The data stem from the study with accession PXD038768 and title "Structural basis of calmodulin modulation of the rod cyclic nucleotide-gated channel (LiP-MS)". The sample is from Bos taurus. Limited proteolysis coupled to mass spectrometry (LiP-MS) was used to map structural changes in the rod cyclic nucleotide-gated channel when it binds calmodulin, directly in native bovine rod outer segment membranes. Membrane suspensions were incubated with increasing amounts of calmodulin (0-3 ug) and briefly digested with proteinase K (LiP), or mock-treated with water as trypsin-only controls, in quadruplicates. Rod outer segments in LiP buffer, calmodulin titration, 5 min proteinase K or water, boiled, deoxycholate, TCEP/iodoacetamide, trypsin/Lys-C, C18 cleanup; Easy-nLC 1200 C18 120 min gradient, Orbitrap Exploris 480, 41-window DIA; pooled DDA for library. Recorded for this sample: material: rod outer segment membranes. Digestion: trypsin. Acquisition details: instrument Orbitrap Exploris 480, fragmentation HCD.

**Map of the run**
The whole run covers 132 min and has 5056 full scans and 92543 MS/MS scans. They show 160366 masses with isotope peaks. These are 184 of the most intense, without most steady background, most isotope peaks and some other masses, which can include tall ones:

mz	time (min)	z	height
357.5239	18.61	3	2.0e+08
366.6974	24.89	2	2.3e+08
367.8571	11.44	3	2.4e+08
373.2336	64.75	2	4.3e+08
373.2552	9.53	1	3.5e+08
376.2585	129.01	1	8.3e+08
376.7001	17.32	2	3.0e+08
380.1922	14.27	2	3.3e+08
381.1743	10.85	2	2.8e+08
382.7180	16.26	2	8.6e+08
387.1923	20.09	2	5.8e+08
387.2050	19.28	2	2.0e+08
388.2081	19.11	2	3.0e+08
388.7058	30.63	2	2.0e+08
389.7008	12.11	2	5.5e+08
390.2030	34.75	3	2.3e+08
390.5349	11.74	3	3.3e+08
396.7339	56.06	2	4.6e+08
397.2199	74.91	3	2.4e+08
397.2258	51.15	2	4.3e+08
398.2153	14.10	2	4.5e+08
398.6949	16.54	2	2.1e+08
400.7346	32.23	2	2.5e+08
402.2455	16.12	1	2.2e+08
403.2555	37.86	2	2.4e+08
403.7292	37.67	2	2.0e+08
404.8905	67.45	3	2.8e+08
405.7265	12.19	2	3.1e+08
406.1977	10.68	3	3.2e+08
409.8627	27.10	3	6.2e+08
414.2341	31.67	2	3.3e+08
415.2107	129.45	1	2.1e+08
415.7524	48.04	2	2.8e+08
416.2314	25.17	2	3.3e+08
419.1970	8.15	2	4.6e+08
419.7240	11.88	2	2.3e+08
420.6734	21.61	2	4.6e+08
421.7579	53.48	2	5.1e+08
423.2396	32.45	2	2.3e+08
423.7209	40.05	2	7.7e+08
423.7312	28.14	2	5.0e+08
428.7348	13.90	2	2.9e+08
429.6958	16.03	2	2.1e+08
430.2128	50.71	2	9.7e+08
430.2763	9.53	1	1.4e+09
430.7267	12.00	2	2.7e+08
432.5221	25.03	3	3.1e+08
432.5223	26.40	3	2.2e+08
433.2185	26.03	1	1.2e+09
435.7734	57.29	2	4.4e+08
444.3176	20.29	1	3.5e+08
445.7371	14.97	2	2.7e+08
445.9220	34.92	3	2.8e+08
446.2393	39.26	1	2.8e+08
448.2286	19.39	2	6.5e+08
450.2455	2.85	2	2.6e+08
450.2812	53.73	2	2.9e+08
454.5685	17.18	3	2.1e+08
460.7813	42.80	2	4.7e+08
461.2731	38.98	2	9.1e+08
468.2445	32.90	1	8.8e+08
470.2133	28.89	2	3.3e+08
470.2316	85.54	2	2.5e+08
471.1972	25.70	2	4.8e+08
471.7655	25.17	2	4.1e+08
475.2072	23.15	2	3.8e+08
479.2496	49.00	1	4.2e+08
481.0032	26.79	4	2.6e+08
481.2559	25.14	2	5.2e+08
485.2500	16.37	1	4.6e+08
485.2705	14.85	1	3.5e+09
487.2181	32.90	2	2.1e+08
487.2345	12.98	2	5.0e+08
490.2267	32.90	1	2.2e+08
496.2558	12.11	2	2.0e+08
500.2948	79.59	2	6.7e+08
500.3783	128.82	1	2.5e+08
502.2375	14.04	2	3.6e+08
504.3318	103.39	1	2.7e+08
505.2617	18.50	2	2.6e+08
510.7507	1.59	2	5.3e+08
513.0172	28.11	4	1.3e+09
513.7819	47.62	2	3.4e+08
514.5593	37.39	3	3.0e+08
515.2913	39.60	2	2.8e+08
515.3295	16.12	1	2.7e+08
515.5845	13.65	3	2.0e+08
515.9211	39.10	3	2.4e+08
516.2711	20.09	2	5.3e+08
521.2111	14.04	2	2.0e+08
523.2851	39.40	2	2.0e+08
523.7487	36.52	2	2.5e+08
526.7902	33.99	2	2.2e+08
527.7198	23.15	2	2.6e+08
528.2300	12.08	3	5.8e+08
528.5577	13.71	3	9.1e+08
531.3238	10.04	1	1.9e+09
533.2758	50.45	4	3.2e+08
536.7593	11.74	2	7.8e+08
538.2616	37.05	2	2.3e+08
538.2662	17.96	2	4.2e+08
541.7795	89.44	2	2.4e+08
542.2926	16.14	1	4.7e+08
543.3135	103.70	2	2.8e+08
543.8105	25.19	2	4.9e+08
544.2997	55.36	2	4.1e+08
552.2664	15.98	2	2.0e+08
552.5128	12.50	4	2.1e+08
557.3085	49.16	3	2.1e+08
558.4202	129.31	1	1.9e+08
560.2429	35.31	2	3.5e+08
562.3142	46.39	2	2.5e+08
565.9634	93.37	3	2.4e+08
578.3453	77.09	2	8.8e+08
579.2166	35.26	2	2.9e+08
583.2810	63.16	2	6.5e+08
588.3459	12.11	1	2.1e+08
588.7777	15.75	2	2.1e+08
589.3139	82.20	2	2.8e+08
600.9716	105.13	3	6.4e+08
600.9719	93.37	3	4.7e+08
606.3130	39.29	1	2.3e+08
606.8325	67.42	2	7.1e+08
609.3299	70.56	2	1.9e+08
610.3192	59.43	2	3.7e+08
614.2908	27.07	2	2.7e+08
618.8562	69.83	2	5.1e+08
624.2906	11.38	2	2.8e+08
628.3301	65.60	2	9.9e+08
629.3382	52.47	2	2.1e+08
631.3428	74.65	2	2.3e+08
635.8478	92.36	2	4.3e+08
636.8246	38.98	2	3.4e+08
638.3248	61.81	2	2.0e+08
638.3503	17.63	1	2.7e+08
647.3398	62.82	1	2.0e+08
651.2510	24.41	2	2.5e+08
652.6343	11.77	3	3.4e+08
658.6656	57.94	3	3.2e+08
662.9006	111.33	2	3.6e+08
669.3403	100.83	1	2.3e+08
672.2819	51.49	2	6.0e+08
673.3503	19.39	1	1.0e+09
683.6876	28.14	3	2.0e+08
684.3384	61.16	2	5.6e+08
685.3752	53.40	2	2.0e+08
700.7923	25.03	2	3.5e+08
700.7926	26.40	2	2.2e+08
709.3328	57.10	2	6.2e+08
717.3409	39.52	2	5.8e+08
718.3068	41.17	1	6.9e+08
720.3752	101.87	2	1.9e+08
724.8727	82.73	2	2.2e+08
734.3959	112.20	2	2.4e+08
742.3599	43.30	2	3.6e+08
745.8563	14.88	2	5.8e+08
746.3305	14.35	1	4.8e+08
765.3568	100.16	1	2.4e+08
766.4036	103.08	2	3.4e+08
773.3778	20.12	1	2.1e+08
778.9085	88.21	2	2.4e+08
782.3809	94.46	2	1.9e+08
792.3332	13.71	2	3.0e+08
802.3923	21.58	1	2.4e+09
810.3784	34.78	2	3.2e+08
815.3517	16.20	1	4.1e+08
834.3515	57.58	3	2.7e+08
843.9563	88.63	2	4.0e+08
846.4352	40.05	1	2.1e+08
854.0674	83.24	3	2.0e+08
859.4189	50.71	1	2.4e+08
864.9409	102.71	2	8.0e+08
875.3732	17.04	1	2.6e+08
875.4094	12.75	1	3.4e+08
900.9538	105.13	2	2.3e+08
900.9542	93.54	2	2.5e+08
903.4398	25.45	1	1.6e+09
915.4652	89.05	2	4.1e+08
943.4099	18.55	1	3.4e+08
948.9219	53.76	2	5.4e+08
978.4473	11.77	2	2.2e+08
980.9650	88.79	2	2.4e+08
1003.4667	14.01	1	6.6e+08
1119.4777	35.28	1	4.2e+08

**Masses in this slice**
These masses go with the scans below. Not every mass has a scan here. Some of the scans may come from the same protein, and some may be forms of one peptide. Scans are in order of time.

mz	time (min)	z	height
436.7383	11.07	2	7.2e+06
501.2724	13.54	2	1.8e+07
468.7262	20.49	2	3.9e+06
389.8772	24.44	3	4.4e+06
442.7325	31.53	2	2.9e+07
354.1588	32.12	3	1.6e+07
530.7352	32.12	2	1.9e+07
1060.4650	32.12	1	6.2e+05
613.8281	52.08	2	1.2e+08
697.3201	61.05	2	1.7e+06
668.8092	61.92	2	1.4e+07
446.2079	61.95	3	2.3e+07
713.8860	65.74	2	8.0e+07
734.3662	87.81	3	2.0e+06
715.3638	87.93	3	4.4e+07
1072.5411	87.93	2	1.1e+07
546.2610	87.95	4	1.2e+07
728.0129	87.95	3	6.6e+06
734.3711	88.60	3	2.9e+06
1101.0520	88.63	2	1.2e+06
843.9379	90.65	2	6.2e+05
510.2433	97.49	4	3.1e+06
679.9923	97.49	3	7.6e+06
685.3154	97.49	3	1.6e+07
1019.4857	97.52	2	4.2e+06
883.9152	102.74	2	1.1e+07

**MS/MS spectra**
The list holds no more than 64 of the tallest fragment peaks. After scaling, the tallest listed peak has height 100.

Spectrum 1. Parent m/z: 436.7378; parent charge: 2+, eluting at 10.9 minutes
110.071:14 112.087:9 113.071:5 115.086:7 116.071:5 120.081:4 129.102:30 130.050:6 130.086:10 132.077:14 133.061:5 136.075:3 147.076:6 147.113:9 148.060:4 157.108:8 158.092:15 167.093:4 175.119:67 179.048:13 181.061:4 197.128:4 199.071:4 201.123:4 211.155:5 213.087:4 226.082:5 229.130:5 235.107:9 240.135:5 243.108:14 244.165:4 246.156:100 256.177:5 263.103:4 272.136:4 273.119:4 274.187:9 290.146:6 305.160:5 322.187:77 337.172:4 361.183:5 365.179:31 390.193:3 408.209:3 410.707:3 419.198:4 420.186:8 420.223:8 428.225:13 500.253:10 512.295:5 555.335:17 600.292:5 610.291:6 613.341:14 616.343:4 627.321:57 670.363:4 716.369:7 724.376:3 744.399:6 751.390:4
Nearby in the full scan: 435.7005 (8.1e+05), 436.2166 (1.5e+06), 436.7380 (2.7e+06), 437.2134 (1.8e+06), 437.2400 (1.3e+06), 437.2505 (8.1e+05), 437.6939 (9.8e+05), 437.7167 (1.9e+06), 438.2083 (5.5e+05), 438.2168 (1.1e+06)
Candidate sequences:
1. NQIRDAR (0.90)
Source protein: Guanine nucleotide-binding protein G(I)/G(S)/G(T) subunit beta-1 (GNB1, P62871) (or a close relative)
Fragment annotation:
175.119	y1
246.156	y2
361.183	y3
243.108	b2
512.295	b4
627.321	b5
157.108	y1-H2O
158.092	y1-NH3
229.130	y2-NH3
500.253	y4-NH3
613.341	y5-NH3
226.082	b2-NH3
610.291	b5-NH3
305.160	b5-H2O²⁺
428.225	precursor-NH3²⁺
272.136	internal RD
112.087	immonium R-NH3

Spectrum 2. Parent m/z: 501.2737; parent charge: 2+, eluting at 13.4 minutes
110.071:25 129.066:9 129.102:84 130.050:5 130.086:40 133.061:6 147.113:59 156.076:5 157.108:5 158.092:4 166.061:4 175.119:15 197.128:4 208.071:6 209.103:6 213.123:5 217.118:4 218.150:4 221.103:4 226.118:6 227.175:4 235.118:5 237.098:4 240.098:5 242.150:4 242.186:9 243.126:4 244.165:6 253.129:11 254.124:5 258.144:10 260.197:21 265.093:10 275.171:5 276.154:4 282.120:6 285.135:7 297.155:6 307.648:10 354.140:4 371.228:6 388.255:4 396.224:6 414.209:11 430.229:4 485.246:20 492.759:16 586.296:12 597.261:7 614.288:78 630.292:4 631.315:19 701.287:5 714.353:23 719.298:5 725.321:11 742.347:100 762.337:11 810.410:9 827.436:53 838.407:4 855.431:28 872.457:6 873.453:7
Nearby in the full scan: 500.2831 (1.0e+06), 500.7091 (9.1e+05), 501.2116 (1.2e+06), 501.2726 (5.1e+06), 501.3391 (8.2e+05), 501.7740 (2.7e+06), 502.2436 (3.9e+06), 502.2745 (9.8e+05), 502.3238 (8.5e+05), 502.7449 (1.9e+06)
Candidate sequences:
1. RQEAEQLK (0.99)
Source protein: Guanine nucleotide-binding protein G(I)/G(S)/G(T) subunit beta-1 (GNB1, P62871)
Fragment annotation:
147.113	y1
260.197	y2
388.255	y3
414.209	b3
485.246	b4
243.126	b4²⁺
614.288	b5
307.648	b5²⁺
742.347	b6
855.431	b7
129.102	y1-H2O
130.086	y1-NH3
242.186	y2-H2O
371.228	y3-NH3
597.261	b5-NH3
725.321	b6-NH3
838.407	b7-NH3
586.296	a5
714.353	a6
827.436	a7
492.759	precursor-NH3²⁺
242.150	internal QL

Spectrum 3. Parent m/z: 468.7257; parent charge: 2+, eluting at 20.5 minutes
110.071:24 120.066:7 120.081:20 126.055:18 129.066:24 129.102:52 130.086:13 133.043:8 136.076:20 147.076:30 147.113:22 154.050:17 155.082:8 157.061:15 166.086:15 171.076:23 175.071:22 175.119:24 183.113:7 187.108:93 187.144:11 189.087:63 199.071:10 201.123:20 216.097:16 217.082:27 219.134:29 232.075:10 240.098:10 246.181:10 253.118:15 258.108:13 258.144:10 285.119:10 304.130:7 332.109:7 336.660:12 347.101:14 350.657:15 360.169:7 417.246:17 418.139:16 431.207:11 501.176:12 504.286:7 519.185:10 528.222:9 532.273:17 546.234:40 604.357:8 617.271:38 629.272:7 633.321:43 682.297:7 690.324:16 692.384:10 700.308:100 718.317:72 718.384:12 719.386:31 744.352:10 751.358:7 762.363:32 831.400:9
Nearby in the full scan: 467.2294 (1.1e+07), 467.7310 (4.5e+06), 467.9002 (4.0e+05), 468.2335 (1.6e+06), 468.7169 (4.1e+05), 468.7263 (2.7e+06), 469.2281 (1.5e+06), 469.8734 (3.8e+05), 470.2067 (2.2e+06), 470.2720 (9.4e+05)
Candidate sequences:
1. KAC[Carbamidomethyl]ADATLS (0.99)
Source protein: Guanine nucleotide-binding protein G(I)/G(S)/G(T) subunit beta-1 (GNB1, P62871)
Fragment annotation:
219.134	y2
360.169	b3
431.207	b4
546.234	b5
617.271	b6
718.317	b7
831.400	b8
201.123	y2-H2O
183.113	b2-NH3
528.222	b5-H2O
700.308	b7-H2O
350.657	b7-H2O²⁺
690.324	a7
258.108	internal ADA
347.101	internal C[Carbamidomethyl]AD
418.139	internal AC[Carbamidomethyl]AD
133.043	immonium C(cam)

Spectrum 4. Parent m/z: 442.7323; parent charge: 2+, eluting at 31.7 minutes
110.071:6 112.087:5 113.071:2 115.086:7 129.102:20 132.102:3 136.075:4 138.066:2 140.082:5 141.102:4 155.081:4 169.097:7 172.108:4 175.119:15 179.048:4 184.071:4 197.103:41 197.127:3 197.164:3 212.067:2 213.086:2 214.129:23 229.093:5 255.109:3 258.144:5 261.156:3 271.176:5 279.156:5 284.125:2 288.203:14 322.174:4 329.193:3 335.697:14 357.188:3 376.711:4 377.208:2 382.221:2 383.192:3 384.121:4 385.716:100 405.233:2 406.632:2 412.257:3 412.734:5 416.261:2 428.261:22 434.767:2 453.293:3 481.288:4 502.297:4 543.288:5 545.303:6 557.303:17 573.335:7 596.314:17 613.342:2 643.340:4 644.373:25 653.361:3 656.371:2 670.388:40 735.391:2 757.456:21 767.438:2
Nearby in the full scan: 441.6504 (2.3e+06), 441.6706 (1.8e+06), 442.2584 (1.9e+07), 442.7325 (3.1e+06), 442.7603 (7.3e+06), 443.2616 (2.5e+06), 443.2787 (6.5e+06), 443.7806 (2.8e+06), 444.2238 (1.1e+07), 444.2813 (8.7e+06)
Candidate sequences:
1. NNIDPVGR (0.75)
2. something unlisted (0.25)
Source protein: Guanine nucleotide-binding protein G(I)/G(S)/G(T) subunit beta-1 (GNB1, P62871), if the peptide is right
Fragment annotation:
175.119	y1
428.261	y4
543.288	y5
656.371	y6
229.093	b2
214.129	y2-H2O
212.067	b2-NH3
112.087	immonium R-NH3

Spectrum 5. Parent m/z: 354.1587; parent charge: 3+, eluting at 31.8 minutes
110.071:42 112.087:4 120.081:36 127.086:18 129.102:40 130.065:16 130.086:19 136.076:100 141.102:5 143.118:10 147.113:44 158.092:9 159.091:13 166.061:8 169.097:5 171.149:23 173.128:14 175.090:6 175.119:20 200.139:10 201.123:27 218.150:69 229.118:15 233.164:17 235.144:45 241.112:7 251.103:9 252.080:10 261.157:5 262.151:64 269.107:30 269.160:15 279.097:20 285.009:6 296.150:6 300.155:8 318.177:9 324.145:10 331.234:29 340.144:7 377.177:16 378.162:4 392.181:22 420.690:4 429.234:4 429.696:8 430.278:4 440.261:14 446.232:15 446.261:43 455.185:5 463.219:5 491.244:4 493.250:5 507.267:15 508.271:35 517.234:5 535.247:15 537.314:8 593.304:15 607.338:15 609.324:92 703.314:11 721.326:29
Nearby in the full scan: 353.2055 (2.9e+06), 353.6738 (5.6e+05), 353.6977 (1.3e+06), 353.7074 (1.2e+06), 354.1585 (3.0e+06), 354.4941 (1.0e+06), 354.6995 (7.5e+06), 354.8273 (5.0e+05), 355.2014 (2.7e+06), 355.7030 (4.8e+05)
Candidate sequences:
1. AMHWGTDSR (0.99)
Source protein: Guanine nucleotide-binding protein G(I)/G(S)/G(T) subunit beta-1 (GNB1, P62871) (or a close relative)
Fragment annotation:
175.119	y1
262.151	y2
377.177	y3
535.247	y5
721.326	y6
241.112	y6³⁺
429.696	y7²⁺
340.144	b3
158.092	y1-NH3
517.234	y5-H2O
703.314	y6-H2O
420.690	y7-H2O²⁺
175.090	a2
455.185	internal MHW
110.071	immonium H
112.087	immonium R-NH3
159.091	immonium W

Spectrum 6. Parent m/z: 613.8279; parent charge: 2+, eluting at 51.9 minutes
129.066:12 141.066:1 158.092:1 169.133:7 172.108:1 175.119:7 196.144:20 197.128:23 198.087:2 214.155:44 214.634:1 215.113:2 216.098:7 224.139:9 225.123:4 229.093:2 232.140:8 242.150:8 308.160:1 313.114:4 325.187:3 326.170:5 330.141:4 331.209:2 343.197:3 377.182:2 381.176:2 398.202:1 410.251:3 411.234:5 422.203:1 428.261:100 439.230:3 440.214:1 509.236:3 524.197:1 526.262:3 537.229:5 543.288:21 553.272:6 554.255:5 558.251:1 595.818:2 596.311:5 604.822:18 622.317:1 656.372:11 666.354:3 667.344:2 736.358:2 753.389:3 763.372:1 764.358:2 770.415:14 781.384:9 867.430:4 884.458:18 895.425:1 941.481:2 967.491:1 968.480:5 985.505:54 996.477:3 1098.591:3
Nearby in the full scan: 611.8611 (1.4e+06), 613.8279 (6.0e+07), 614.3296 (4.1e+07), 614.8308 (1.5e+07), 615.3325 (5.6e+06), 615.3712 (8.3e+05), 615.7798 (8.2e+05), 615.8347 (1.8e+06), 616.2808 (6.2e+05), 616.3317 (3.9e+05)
Candidate sequences:
1. QITNNIDPVGR (0.99)
Source protein: Guanine nucleotide-binding protein G(I)/G(S)/G(T) subunit beta-1 (GNB1, P62871)
Fragment annotation:
175.119	y1
232.140	y2
331.209	y3
428.261	y4
543.288	y5
656.372	y6
770.415	y7
884.458	y8
985.505	y9
1098.591	y10
242.150	b2
343.197	b3
158.092	y1-NH3
215.113	y2-NH3
410.251	y4-H2O
411.234	y4-NH3
526.262	y5-NH3
753.389	y7-NH3
867.430	y8-NH3
967.491	y9-H2O
968.480	y9-NH3
224.139	b2-H2O
225.123	b2-NH3
325.187	b3-H2O
326.170	b3-NH3
439.230	b4-H2O
440.214	b4-NH3
553.272	b5-H2O
554.255	b5-NH3
666.354	b6-H2O
667.344	b6-NH3
781.384	b7-H2O
214.155	a2
604.822	precursor-H2O²⁺
169.133	internal PV-CO
197.128	internal PV
198.087	internal TN-H2O
216.098	internal TN
229.093	internal NN
330.141	internal TNN

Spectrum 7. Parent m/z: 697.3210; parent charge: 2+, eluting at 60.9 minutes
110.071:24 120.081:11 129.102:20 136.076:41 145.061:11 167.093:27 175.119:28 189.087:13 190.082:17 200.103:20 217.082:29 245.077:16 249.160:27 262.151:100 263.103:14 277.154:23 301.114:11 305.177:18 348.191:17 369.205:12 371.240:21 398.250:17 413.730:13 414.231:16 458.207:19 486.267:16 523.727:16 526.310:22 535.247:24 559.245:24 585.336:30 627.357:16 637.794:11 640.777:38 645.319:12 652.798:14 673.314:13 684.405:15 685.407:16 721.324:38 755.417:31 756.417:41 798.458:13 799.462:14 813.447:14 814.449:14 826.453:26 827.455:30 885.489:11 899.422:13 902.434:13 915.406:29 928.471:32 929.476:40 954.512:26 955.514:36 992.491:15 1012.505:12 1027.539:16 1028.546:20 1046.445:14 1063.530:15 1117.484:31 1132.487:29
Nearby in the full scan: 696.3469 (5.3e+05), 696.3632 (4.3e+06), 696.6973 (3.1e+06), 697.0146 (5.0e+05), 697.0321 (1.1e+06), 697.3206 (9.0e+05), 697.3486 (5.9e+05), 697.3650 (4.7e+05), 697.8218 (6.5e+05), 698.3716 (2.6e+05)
Compared with scan 5, the neutral mass is about 333.17 Da heavier. Shared peaks include that scan's y1, y2, y5 and y6. Shifted by that mass: scan 5's b3 to 673.314 (b5 here).
Candidate sequences:
1. IYAMH[Carbamidomethyl]WGTDSR (0.75)
2. something unlisted (0.25)
Source protein: Guanine nucleotide-binding protein G(I)/G(S)/G(T) subunit beta-1 (GNB1, P62871) (or a close relative), if the peptide is right
Fragment annotation:
175.119	y1
262.151	y2
535.247	y5
721.324	y6
915.406	y7
458.207	y7²⁺
1046.445	y8
523.727	y8²⁺
1117.484	y9
559.245	y9²⁺
640.777	y10²⁺
277.154	b2
348.191	b3
673.314	b5
1132.487	b9
249.160	a2
645.319	a5
110.071	immonium H
136.076	immonium Y

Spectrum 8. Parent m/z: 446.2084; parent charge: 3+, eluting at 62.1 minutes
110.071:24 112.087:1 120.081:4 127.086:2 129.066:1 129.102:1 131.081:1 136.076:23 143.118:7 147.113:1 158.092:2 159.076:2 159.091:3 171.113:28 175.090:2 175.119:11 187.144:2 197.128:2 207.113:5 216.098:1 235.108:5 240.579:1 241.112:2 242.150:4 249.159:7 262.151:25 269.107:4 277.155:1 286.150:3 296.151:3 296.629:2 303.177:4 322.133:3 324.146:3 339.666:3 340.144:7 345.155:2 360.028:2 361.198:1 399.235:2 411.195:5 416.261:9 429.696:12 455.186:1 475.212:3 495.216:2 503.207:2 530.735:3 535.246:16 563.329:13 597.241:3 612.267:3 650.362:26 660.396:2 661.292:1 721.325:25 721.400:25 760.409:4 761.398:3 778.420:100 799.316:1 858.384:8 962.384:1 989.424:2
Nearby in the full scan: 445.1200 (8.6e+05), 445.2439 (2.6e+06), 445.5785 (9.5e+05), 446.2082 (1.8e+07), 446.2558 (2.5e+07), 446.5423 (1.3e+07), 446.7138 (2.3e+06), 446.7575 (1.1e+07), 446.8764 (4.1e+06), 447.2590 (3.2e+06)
Against scan 5, the neutral mass is about 276.15 Da heavier. The peaks in common include that scan's y1, y2, y5, y6 and y7²⁺.
Candidate sequences:
1. IYAMHWGTDSR (0.99)
Source protein: Guanine nucleotide-binding protein G(I)/G(S)/G(T) subunit beta-1 (GNB1, P62871) (or a close relative)
Fragment annotation:
175.119	y1
262.151	y2
535.246	y5
721.325	y6
858.384	y7
429.696	y7²⁺
989.424	y8
495.216	y8²⁺
530.735	y9²⁺
612.267	y10²⁺
277.155	b2
158.092	y1-NH3
249.159	a2
340.144	internal AMH
345.155	internal WGT
455.186	internal MHW
503.207	internal YAMH
110.071	immonium H
112.087	immonium R-NH3
136.076	immonium Y
159.091	immonium W

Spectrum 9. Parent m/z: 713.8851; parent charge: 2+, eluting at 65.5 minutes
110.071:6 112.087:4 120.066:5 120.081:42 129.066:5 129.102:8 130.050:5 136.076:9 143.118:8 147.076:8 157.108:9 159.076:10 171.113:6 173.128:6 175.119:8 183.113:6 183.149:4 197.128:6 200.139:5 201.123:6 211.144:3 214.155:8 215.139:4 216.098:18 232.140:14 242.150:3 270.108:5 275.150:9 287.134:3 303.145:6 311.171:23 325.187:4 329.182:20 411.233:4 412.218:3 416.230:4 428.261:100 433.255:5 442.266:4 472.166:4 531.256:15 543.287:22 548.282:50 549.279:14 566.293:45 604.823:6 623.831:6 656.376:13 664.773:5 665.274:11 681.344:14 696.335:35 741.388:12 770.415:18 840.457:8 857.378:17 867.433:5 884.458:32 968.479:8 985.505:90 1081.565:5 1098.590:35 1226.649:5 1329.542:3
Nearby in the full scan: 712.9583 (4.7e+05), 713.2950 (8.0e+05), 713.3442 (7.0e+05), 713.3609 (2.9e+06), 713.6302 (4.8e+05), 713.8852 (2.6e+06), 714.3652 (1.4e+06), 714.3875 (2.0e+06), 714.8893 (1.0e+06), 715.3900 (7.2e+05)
Compared with scan 6, this peptide measures about 200.11 Da heavier. Recurring here: scan 6's y2, y4, y5, y6, y7, y8, y9 and y10. Moved by the same mass: scan 6's b2 to 442.266 (b4 here).
Candidate sequences:
1. LSQITNNIDPVGR (0.99)
Source protein: Guanine nucleotide-binding protein G(I)/G(S)/G(T) subunit beta-1 (GNB1, P62871)
Fragment annotation:
175.119	y1
232.140	y2
428.261	y4
543.287	y5
656.376	y6
770.415	y7
884.458	y8
985.505	y9
1098.590	y10
1226.649	y11
201.123	b2
329.182	b3
442.266	b4
157.108	y1-H2O
411.233	y4-NH3
867.433	y8-NH3
968.479	y9-NH3
1081.565	y10-NH3
604.823	y11-H2O²⁺
183.113	b2-H2O
311.171	b3-H2O
173.128	a2
197.128	internal PV
214.155	internal QI-CO
215.139	internal IT
216.098	internal SQ
242.150	internal QI
112.087	immonium R-NH3

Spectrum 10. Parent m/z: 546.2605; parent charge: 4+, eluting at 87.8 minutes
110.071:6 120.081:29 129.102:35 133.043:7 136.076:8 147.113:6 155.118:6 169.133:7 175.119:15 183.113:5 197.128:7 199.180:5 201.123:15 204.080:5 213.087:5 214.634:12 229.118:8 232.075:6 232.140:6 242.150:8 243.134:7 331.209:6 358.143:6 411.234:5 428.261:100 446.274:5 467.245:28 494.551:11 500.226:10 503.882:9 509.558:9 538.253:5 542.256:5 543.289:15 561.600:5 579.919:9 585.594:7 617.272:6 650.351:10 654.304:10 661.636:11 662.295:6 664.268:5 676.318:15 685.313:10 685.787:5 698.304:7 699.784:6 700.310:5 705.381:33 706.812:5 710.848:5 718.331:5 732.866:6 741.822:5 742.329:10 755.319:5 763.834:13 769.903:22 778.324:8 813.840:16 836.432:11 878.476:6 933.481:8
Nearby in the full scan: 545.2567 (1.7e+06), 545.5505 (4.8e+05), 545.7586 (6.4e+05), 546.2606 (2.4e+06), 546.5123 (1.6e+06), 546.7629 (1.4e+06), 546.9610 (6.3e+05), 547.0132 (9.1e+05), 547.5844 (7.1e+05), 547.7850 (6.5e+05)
Candidate sequences: none found

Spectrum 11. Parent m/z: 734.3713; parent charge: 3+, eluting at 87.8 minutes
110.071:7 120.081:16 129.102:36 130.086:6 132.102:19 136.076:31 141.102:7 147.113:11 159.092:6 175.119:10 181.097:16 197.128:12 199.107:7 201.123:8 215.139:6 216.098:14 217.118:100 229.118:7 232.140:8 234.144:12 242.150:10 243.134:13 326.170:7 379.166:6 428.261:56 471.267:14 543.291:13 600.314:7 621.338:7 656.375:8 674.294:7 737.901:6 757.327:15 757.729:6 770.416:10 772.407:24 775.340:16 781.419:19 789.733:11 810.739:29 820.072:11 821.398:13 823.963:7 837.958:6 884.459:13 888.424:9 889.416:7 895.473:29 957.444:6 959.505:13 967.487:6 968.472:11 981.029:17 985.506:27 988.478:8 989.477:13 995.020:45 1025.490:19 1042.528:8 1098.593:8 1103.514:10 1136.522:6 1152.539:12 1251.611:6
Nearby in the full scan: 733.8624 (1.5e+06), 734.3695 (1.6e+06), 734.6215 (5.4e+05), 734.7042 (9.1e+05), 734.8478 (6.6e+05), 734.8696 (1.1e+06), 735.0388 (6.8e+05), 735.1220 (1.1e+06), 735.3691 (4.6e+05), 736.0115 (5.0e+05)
Compared with scan 9, the neutral mass is about 774.34 Da heavier. The peaks in common include scan 9's y2, y4, y5, y6, y7, y8, y9 and y10. Moved by the same mass: scan 9's b3 to 1103.514 (b10 here).
Candidate sequences:
1. KAC[Carbamidomethyl]AD[Carbamidomethyl]ATLSQITNNIDPVGR (0.60)
2. [Carbamidomethyl]-KAC[Carbamidomethyl]ADATLSQITNNIDPVGR (0.10)
3. something unlisted (0.30)
Source protein: Guanine nucleotide-binding protein G(I)/G(S)/G(T) subunit beta-1 (GNB1, P62871), if the peptide is right
Fragment annotation (first sequence):
175.119	y1
232.140	y2
428.261	y4
543.291	y5
656.375	y6
770.416	y7
884.459	y8
985.506	y9
1098.593	y10
674.294	b6
775.340	b7
888.424	b8
1103.514	b10
967.487	y9-H2O
968.472	y9-NH3
757.327	b7-H2O
379.166	b7-H2O²⁺
957.444	b9-H2O
821.398	b15-NH3²⁺
326.170	internal IDP

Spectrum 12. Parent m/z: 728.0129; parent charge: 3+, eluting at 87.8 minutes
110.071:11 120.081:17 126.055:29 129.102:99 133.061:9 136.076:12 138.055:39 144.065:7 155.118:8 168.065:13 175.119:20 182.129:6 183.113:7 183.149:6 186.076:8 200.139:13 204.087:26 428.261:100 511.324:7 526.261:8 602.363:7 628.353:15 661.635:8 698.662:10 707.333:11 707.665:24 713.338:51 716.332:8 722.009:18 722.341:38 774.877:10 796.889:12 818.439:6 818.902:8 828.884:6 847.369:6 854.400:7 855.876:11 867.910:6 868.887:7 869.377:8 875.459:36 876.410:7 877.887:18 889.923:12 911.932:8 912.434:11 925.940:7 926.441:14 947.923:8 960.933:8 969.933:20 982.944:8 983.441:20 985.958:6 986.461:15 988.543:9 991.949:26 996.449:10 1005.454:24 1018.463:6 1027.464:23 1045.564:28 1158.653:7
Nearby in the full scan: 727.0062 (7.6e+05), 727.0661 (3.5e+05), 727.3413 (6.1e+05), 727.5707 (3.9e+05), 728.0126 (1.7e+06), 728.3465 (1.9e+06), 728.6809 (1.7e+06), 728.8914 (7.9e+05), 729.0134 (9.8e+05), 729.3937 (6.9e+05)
Candidate sequences:
1. KAC[Carbamidomethyl]ADATLSQITNNIDPVGR with a calcium ion in place of two protons (+37.947 Da); the site is not settled (0.40)
2. something unlisted (0.60)
Source protein: Guanine nucleotide-binding protein G(I)/G(S)/G(T) subunit beta-1 (GNB1, P62871), if the peptide is right
Fragment annotation:
175.119	y1
428.261	y4
876.410	y16²⁺
911.932	y17²⁺
991.949	y18²⁺
661.635	y18³⁺
1027.464	y19²⁺
200.139	b2
877.887	b16²⁺
526.261	y5-NH3
982.944	y18-H2O²⁺
983.441	y18-NH3²⁺
1018.463	y19-H2O²⁺
182.129	b2-H2O
183.113	b2-NH3
868.887	b16-H2O²⁺
869.377	b16-NH3²⁺
722.009	precursor-H2O³⁺
722.341	precursor-NH3³⁺
912.434	y17²⁺ M+1

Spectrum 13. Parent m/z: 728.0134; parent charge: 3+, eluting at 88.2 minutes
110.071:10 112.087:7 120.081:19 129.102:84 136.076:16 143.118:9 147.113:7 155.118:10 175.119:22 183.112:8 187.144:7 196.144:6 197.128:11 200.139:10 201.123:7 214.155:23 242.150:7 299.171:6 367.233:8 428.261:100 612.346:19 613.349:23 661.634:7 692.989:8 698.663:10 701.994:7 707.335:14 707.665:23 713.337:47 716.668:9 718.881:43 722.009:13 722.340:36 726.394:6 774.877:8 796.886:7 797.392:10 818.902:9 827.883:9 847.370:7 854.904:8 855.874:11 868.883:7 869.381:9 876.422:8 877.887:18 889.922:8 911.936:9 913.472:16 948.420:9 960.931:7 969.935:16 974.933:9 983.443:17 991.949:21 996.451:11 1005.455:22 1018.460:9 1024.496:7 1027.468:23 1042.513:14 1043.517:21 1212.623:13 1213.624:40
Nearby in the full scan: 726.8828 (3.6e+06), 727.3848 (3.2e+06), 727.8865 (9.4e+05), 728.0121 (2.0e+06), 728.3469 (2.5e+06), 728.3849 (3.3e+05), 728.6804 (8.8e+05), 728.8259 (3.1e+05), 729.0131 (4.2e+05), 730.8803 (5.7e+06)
Candidate sequences:
1. KAC[Carbamidomethyl]ADATLSQITNNIDPVGR plus a calcium ion in place of two protons (+37.947 Da), site not determined (0.35)
2. something unlisted (0.65)
Source protein: Guanine nucleotide-binding protein G(I)/G(S)/G(T) subunit beta-1 (GNB1, P62871), if the peptide is right
Fragment annotation:
175.119	y1
428.261	y4
818.902	y15²⁺
876.422	y16²⁺
911.936	y17²⁺
991.949	y18²⁺
661.634	y18³⁺
1027.468	y19²⁺
200.139	b2
877.887	b16²⁺
774.877	y14-NH3²⁺
983.443	y18-NH3²⁺
1018.460	y19-H2O²⁺
183.112	b2-NH3
868.883	b16-H2O²⁺
869.381	b16-NH3²⁺
722.009	precursor-H2O³⁺
722.340	precursor-NH3³⁺
112.087	immonium R-NH3

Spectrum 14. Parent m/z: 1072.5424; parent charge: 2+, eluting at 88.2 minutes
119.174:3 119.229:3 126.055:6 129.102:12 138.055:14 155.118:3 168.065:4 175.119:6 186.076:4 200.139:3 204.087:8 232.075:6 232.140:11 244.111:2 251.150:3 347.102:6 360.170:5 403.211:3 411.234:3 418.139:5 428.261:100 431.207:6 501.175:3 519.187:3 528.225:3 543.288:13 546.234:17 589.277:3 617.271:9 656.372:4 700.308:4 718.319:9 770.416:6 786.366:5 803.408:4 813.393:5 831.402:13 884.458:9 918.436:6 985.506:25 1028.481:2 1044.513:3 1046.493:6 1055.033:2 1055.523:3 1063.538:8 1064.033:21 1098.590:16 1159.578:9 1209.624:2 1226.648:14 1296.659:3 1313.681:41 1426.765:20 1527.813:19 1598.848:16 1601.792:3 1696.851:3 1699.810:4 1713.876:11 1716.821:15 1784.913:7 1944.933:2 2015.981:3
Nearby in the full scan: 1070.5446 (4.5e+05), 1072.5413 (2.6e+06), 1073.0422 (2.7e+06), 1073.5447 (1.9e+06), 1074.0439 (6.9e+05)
Compared with scan 9, this peptide measures about 717.31 Da heavier. Shared peaks include scan 9's y4, y5, y6, y7, y8, y9, y10 and y11. Shifted by that mass: that scan's b2 to 918.436 (b9 here), b3 to 1046.493 (b10 here), b4 to 1159.578 (b11 here).
Candidate sequences:
1. KAC[Carbamidomethyl]ADATLSQITNNIDPVGR (0.99)
Source protein: Guanine nucleotide-binding protein G(I)/G(S)/G(T) subunit beta-1 (GNB1, P62871)
Fragment annotation:
175.119	y1
232.140	y2
428.261	y4
543.288	y5
656.372	y6
770.416	y7
884.458	y8
985.506	y9
1098.590	y10
1226.648	y11
1313.681	y12
1426.765	y13
1527.813	y14
1598.848	y15
1713.876	y16
1784.913	y17
1944.933	y18
2015.981	y19
200.139	b2
360.170	b3
431.207	b4
546.234	b5
617.271	b6
718.319	b7
831.402	b8
918.436	b9
1046.493	b10
1159.578	b11
1601.792	b15
1716.821	b16
411.234	y4-NH3
1209.624	y11-NH3
1296.659	y12-NH3
1696.851	y16-NH3
528.225	b5-H2O
700.308	b7-H2O
813.393	b8-H2O
1028.481	b10-H2O
403.211	a4
589.277	a6
803.408	a8
1063.538	precursor-H2O²⁺
1064.033	precursor-NH3²⁺
232.075	internal AC[Carbamidomethyl]
347.102	internal C[Carbamidomethyl]AD
418.139	internal AC[Carbamidomethyl]AD

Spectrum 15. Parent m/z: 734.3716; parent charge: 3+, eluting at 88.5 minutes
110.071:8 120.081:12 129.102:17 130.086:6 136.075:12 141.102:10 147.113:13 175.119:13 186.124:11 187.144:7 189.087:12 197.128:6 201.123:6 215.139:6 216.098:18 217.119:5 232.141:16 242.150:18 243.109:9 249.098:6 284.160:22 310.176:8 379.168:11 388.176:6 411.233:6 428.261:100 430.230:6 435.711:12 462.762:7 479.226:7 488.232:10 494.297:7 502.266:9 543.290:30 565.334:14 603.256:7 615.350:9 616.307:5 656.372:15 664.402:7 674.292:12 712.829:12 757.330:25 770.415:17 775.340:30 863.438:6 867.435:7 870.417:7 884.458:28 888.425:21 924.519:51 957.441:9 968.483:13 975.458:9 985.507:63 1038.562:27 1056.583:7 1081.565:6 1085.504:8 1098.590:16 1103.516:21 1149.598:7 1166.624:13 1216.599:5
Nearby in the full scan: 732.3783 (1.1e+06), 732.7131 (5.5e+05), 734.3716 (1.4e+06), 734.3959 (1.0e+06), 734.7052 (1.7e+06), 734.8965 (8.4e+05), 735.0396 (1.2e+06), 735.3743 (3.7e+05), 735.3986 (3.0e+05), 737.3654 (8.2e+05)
Candidate sequences:
1. [Carbamidomethyl]-KAC[Carbamidomethyl]ADATLSQITNNIDPVGR (0.45)
2. KAC[Carbamidomethyl]AD[Carbamidomethyl]ATLSQITNNIDPVGR (0.25)
3. K[Carbamidomethyl]AC[Carbamidomethyl]ADATLSQITNNIDPVGR (0.15)
4. something unlisted (0.15)
Source protein: Guanine nucleotide-binding protein G(I)/G(S)/G(T) subunit beta-1 (GNB1, P62871), if the peptide is right
Fragment annotation (first sequence):
175.119	y1
232.141	y2
428.261	y4
543.290	y5
656.372	y6
770.415	y7
884.458	y8
985.507	y9
1098.590	y10
186.124	b1
488.232	b4
603.256	b5
674.292	b6
775.340	b7
388.176	b7²⁺
888.425	b8
975.458	b9
1103.516	b10
1216.599	b11
411.233	y4-NH3
867.435	y8-NH3
968.483	y9-NH3
1081.565	y10-NH3
120.081	b2-H2O²⁺
757.330	b7-H2O
379.168	b7-H2O²⁺
870.417	b8-H2O
435.711	b8-H2O²⁺
957.441	b9-H2O
479.226	b9-H2O²⁺
1085.504	b10-H2O
187.144	internal TL-CO
197.128	internal PV
201.123	internal LS
215.139	internal TL
216.098	internal SQ
242.150	internal QI
430.230	internal TLSQ

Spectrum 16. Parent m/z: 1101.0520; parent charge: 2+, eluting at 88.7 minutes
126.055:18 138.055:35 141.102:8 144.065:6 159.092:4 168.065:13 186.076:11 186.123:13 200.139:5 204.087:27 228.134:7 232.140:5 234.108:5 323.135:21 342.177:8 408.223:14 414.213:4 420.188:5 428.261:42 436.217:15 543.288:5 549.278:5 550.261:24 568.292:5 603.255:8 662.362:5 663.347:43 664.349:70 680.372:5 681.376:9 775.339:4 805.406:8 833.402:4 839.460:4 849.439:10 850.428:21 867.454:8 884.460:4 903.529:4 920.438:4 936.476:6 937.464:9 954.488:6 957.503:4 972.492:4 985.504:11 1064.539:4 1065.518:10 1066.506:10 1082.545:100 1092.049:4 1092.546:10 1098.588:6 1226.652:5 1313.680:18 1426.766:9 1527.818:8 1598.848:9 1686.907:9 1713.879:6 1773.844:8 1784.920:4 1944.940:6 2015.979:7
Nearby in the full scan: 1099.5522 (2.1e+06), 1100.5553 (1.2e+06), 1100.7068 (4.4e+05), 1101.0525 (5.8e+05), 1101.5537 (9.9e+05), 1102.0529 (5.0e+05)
Against scan 14, the neutral mass is about 57.02 Da heavier. Shared peaks include that scan's y12, y13, y14, y15, y16, y17, y18 and y19. Moved by the same mass: scan 14's b5 to 603.255, b7 to 775.339, b16 to 1773.844.
Candidate sequences:
1. K[Carbamidomethyl]AC[Carbamidomethyl]ADATLSQITNNIDPVGR (0.55)
2. [Carbamidomethyl]-KAC[Carbamidomethyl]ADATLSQITNNIDPVGR (0.35)
Source protein: Guanine nucleotide-binding protein G(I)/G(S)/G(T) subunit beta-1 (GNB1, P62871)
Fragment annotation (first sequence):
232.140	y2
428.261	y4
543.288	y5
884.460	y8
985.504	y9
1098.588	y10
1226.652	y11
1313.680	y12
1426.766	y13
1527.818	y14
1598.848	y15
1713.879	y16
1784.920	y17
1944.940	y18
2015.979	y19
603.255	b5
775.339	b7
1773.844	b16
1092.049	precursor-H2O²⁺
1092.546	precursor-NH3²⁺
342.177	internal NNI

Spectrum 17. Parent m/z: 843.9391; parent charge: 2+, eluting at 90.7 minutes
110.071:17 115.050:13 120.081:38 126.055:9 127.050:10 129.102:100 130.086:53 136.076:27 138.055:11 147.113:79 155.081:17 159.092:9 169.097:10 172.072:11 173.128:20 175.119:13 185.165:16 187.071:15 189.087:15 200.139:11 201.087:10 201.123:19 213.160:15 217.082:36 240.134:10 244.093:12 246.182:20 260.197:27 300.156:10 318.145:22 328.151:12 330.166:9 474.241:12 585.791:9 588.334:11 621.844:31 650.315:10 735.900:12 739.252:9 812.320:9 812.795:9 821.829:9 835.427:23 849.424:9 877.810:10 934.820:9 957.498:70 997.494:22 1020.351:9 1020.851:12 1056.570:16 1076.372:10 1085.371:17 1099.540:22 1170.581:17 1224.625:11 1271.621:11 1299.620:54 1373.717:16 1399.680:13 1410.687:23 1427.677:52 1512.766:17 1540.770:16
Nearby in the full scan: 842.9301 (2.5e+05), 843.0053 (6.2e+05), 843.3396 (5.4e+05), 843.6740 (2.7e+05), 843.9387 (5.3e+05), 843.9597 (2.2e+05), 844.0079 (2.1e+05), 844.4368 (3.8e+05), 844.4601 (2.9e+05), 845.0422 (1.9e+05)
Relative to scan 2, the neutral mass is about 685.33 Da heavier. Shared peaks include scan 2's y1 and y2. Shifted by that mass, divided by the ion's charge: that scan's b3 to 1099.540 (b9 here), b4 to 1170.581 (b10 here), b4²⁺ to 585.791 (b10²⁺ here), b5 to 1299.620 (b11 here), b5²⁺ to 650.315 (b11²⁺ here).
Candidate sequences:
1. SELDQLRQEAEQLK (0.99)
Source protein: Guanine nucleotide-binding protein G(I)/G(S)/G(T) subunit beta-1 (GNB1, P62871)
Fragment annotation:
147.113	y1
260.197	y2
588.334	y5
621.844	y10²⁺
735.900	y12²⁺
217.082	b2
330.166	b3
1099.540	b9
1170.581	b10
585.791	b10²⁺
1299.620	b11
650.315	b11²⁺
1427.677	b12
1540.770	b13
129.102	y1-H2O
130.086	y1-NH3
189.087	a2
1271.621	a11
1399.680	a12
1512.766	a13
835.427	precursor-NH3²⁺

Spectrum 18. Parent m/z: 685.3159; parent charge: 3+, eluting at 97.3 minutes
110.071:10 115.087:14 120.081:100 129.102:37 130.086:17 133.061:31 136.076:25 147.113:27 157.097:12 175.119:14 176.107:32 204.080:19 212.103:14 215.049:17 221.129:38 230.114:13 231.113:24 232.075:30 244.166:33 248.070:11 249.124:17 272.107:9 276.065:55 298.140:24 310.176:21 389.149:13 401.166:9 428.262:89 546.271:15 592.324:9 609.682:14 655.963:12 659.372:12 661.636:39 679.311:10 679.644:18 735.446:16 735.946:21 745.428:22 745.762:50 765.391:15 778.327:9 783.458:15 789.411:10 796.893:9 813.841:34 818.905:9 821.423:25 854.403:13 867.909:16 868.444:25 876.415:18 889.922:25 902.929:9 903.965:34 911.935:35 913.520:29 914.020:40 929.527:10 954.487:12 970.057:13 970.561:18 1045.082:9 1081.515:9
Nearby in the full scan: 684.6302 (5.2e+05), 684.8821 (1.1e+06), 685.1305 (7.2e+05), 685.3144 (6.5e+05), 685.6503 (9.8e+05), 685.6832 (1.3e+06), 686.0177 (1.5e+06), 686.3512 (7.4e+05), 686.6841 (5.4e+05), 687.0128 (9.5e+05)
Candidate sequences:
1. AC[Carbamidomethyl]ADATLSQITNNIDPVGR, carrying a calcium ion in place of two protons (+37.947 Da) at an undetermined site (0.25)
2. something unlisted (0.75)
Source protein: Guanine nucleotide-binding protein G(I)/G(S)/G(T) subunit beta-1 (GNB1, P62871), if the peptide is right
Fragment annotation:
175.119	y1
428.262	y4
818.905	y15²⁺
876.415	y16²⁺
911.935	y17²⁺
661.636	y18³⁺
232.075	b2
867.909	y16-NH3²⁺
902.929	y17-H2O²⁺
204.080	a2
679.311	precursor-H2O³⁺
679.644	precursor-NH3³⁺

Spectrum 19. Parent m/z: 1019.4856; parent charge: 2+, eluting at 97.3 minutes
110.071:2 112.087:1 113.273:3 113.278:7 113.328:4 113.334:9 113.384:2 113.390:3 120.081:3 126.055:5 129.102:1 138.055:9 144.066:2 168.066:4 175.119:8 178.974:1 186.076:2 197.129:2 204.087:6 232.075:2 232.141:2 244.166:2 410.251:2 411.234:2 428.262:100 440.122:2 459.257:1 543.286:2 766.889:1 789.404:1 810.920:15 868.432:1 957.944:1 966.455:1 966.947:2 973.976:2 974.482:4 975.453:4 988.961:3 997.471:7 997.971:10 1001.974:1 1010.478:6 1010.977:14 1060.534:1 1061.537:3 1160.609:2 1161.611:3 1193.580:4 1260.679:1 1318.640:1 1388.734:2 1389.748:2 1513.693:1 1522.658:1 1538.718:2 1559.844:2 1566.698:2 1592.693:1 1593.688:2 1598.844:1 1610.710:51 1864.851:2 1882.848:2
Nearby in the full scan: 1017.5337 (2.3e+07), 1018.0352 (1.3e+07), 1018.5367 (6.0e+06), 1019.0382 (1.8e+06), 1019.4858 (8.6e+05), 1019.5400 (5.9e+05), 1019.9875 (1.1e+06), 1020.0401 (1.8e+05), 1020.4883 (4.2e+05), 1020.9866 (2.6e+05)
Candidate sequences:
1. AC[Carbamidomethyl]ADATLSQITNNIDPVGR + a sodium ion in place of a proton (+21.982 Da) (site open) (0.40)
2. something unlisted (0.60)
Source protein: Guanine nucleotide-binding protein G(I)/G(S)/G(T) subunit beta-1 (GNB1, P62871), if the peptide is right
Fragment annotation:
175.119	y1
232.141	y2
428.262	y4
543.286	y5
1598.844	y15
868.432	y16²⁺
232.075	b2
440.122	b4
1610.710	b15
410.251	y4-H2O
411.234	y4-NH3
975.453	y18-NH3²⁺
1592.693	b15-H2O
1593.688	b15-NH3
1010.478	precursor-H2O²⁺
1010.977	precursor-NH3²⁺
197.129	internal PV
112.087	immonium R-NH3

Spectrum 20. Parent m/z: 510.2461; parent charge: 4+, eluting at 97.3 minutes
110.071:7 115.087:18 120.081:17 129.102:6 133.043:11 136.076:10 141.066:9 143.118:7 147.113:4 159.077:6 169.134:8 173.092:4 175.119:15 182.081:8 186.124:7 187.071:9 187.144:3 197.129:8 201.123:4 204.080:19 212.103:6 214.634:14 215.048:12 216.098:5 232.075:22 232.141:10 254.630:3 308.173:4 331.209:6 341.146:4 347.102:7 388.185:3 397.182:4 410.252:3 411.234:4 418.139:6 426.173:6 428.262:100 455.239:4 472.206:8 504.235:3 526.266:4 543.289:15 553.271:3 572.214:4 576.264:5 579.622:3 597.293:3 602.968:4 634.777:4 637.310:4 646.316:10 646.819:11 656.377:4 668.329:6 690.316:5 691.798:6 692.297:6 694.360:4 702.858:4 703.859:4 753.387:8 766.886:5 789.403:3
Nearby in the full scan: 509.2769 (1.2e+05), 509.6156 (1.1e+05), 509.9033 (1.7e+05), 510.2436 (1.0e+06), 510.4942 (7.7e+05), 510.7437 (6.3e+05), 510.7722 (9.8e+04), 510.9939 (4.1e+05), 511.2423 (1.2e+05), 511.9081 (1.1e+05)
Candidate sequences: no confident match

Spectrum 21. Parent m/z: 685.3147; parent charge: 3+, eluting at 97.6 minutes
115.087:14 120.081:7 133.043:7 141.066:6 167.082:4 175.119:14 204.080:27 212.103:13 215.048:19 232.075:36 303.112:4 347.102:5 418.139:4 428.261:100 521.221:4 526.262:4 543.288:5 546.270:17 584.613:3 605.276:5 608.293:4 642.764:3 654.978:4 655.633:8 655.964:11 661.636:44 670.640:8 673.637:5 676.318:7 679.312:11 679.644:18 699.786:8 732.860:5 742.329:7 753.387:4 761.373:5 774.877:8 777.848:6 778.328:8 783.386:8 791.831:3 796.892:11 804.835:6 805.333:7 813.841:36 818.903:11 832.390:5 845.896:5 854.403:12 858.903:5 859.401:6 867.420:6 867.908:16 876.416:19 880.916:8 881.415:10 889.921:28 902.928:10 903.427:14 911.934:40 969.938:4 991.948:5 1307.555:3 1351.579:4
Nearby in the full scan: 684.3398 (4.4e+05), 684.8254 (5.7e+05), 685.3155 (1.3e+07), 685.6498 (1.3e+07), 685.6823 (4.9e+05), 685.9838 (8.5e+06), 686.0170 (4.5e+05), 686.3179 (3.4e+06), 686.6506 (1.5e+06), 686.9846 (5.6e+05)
Candidate sequences: unidentified

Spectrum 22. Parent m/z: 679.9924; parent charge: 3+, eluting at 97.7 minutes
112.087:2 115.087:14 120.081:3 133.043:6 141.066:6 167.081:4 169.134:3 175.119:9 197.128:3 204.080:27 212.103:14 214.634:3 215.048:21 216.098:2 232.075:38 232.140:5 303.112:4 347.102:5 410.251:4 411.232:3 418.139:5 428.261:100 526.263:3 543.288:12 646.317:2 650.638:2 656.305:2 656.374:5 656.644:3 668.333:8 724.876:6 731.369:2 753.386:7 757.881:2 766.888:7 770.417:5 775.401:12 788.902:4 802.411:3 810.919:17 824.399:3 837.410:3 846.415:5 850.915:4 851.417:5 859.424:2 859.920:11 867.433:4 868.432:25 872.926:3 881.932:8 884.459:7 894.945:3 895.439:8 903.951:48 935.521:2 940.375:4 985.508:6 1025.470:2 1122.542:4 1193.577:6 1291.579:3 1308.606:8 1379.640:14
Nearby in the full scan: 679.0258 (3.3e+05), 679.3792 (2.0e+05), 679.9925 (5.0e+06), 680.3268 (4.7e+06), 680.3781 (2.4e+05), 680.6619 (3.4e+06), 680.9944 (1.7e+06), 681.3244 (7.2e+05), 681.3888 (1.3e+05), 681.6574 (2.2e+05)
Candidate sequences: unidentified

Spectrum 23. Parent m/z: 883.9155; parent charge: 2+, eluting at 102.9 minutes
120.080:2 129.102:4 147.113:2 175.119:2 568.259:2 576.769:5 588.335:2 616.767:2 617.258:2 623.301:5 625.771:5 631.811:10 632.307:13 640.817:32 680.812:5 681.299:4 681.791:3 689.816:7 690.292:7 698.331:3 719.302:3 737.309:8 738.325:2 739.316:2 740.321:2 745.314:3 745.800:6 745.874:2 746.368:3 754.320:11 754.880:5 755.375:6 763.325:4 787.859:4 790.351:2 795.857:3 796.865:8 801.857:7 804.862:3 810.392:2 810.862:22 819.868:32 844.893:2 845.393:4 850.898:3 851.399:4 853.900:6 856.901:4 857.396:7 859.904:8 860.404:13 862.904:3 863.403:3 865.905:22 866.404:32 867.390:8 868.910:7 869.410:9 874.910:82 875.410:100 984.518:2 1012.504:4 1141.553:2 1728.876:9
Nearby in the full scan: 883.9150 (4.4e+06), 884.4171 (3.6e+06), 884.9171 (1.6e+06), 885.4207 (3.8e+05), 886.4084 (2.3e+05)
Candidate sequences: unknown

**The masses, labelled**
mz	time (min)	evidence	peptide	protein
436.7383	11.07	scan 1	NQIRDAR	GNB1 (or a close relative)
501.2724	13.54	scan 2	RQEAEQLK	GNB1
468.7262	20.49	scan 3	KAC[Carbamidomethyl]ADATLS	GNB1
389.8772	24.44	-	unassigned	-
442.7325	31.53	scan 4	NNIDPVGR (uncertain)	GNB1, if the peptide is right
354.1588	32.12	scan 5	AMHWGTDSR	GNB1 (or a close relative)
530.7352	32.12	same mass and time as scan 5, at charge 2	AMHWGTDSR	GNB1 (or a close relative)
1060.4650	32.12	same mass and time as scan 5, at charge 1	AMHWGTDSR	GNB1 (or a close relative)
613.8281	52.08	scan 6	QITNNIDPVGR	GNB1
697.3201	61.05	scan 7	IYAMH[Carbamidomethyl]WGTDSR (uncertain)	GNB1 (or a close relative), if the peptide is right
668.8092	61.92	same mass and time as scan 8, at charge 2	IYAMHWGTDSR	GNB1 (or a close relative)
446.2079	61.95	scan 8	IYAMHWGTDSR	GNB1 (or a close relative)
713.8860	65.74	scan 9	LSQITNNIDPVGR	GNB1
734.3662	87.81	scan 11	KAC[Carbamidomethyl]AD[Carbamidomethyl]ATLSQITNNIDPVGR (uncertain)	GNB1, if the peptide is right
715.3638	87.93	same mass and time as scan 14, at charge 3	KAC[Carbamidomethyl]ADATLSQITNNIDPVGR	GNB1
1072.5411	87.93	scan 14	KAC[Carbamidomethyl]ADATLSQITNNIDPVGR	GNB1
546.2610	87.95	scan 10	unassigned	-
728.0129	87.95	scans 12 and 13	KAC[Carbamidomethyl]ADATLSQITNNIDPVGR with a calcium ion in place of two protons (+37.947 Da); the site is not settled (only a guess)	GNB1, if the peptide is right
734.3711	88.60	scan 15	[Carbamidomethyl]-KAC[Carbamidomethyl]ADATLSQITNNIDPVGR (only a guess)	GNB1, if the peptide is right
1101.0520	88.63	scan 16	K[Carbamidomethyl]AC[Carbamidomethyl]ADATLSQITNNIDPVGR (site uncertain)	GNB1
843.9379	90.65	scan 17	SELDQLRQEAEQLK	GNB1
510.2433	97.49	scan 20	unassigned	-
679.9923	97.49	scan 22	unassigned	-
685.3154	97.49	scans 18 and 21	AC[Carbamidomethyl]ADATLSQITNNIDPVGR + a calcium ion in place of two protons (+37.947 Da) (site open) (only a guess)	GNB1, if the peptide is right
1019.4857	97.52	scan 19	AC[Carbamidomethyl]ADATLSQITNNIDPVGR and a sodium ion in place of a proton (+21.982 Da), position not fixed by the fragments (only a guess)	GNB1, if the peptide is right
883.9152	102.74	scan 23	unassigned	-

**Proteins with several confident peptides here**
- Scans 1, 2, 3, 5, 6, 8, 9, 14, 16 and 17: 9 peptides of Guanine nucleotide-binding protein G(I)/G(S)/G(T) subunit beta-1 (GNB1, P62871). These scans cover residues 2-42 and 58-68 of its 340 residues. 3 of the peptides could also come from a close relative. Scans 4, 7, 11, 12, 13, 15, 18 and 19 may belong here too.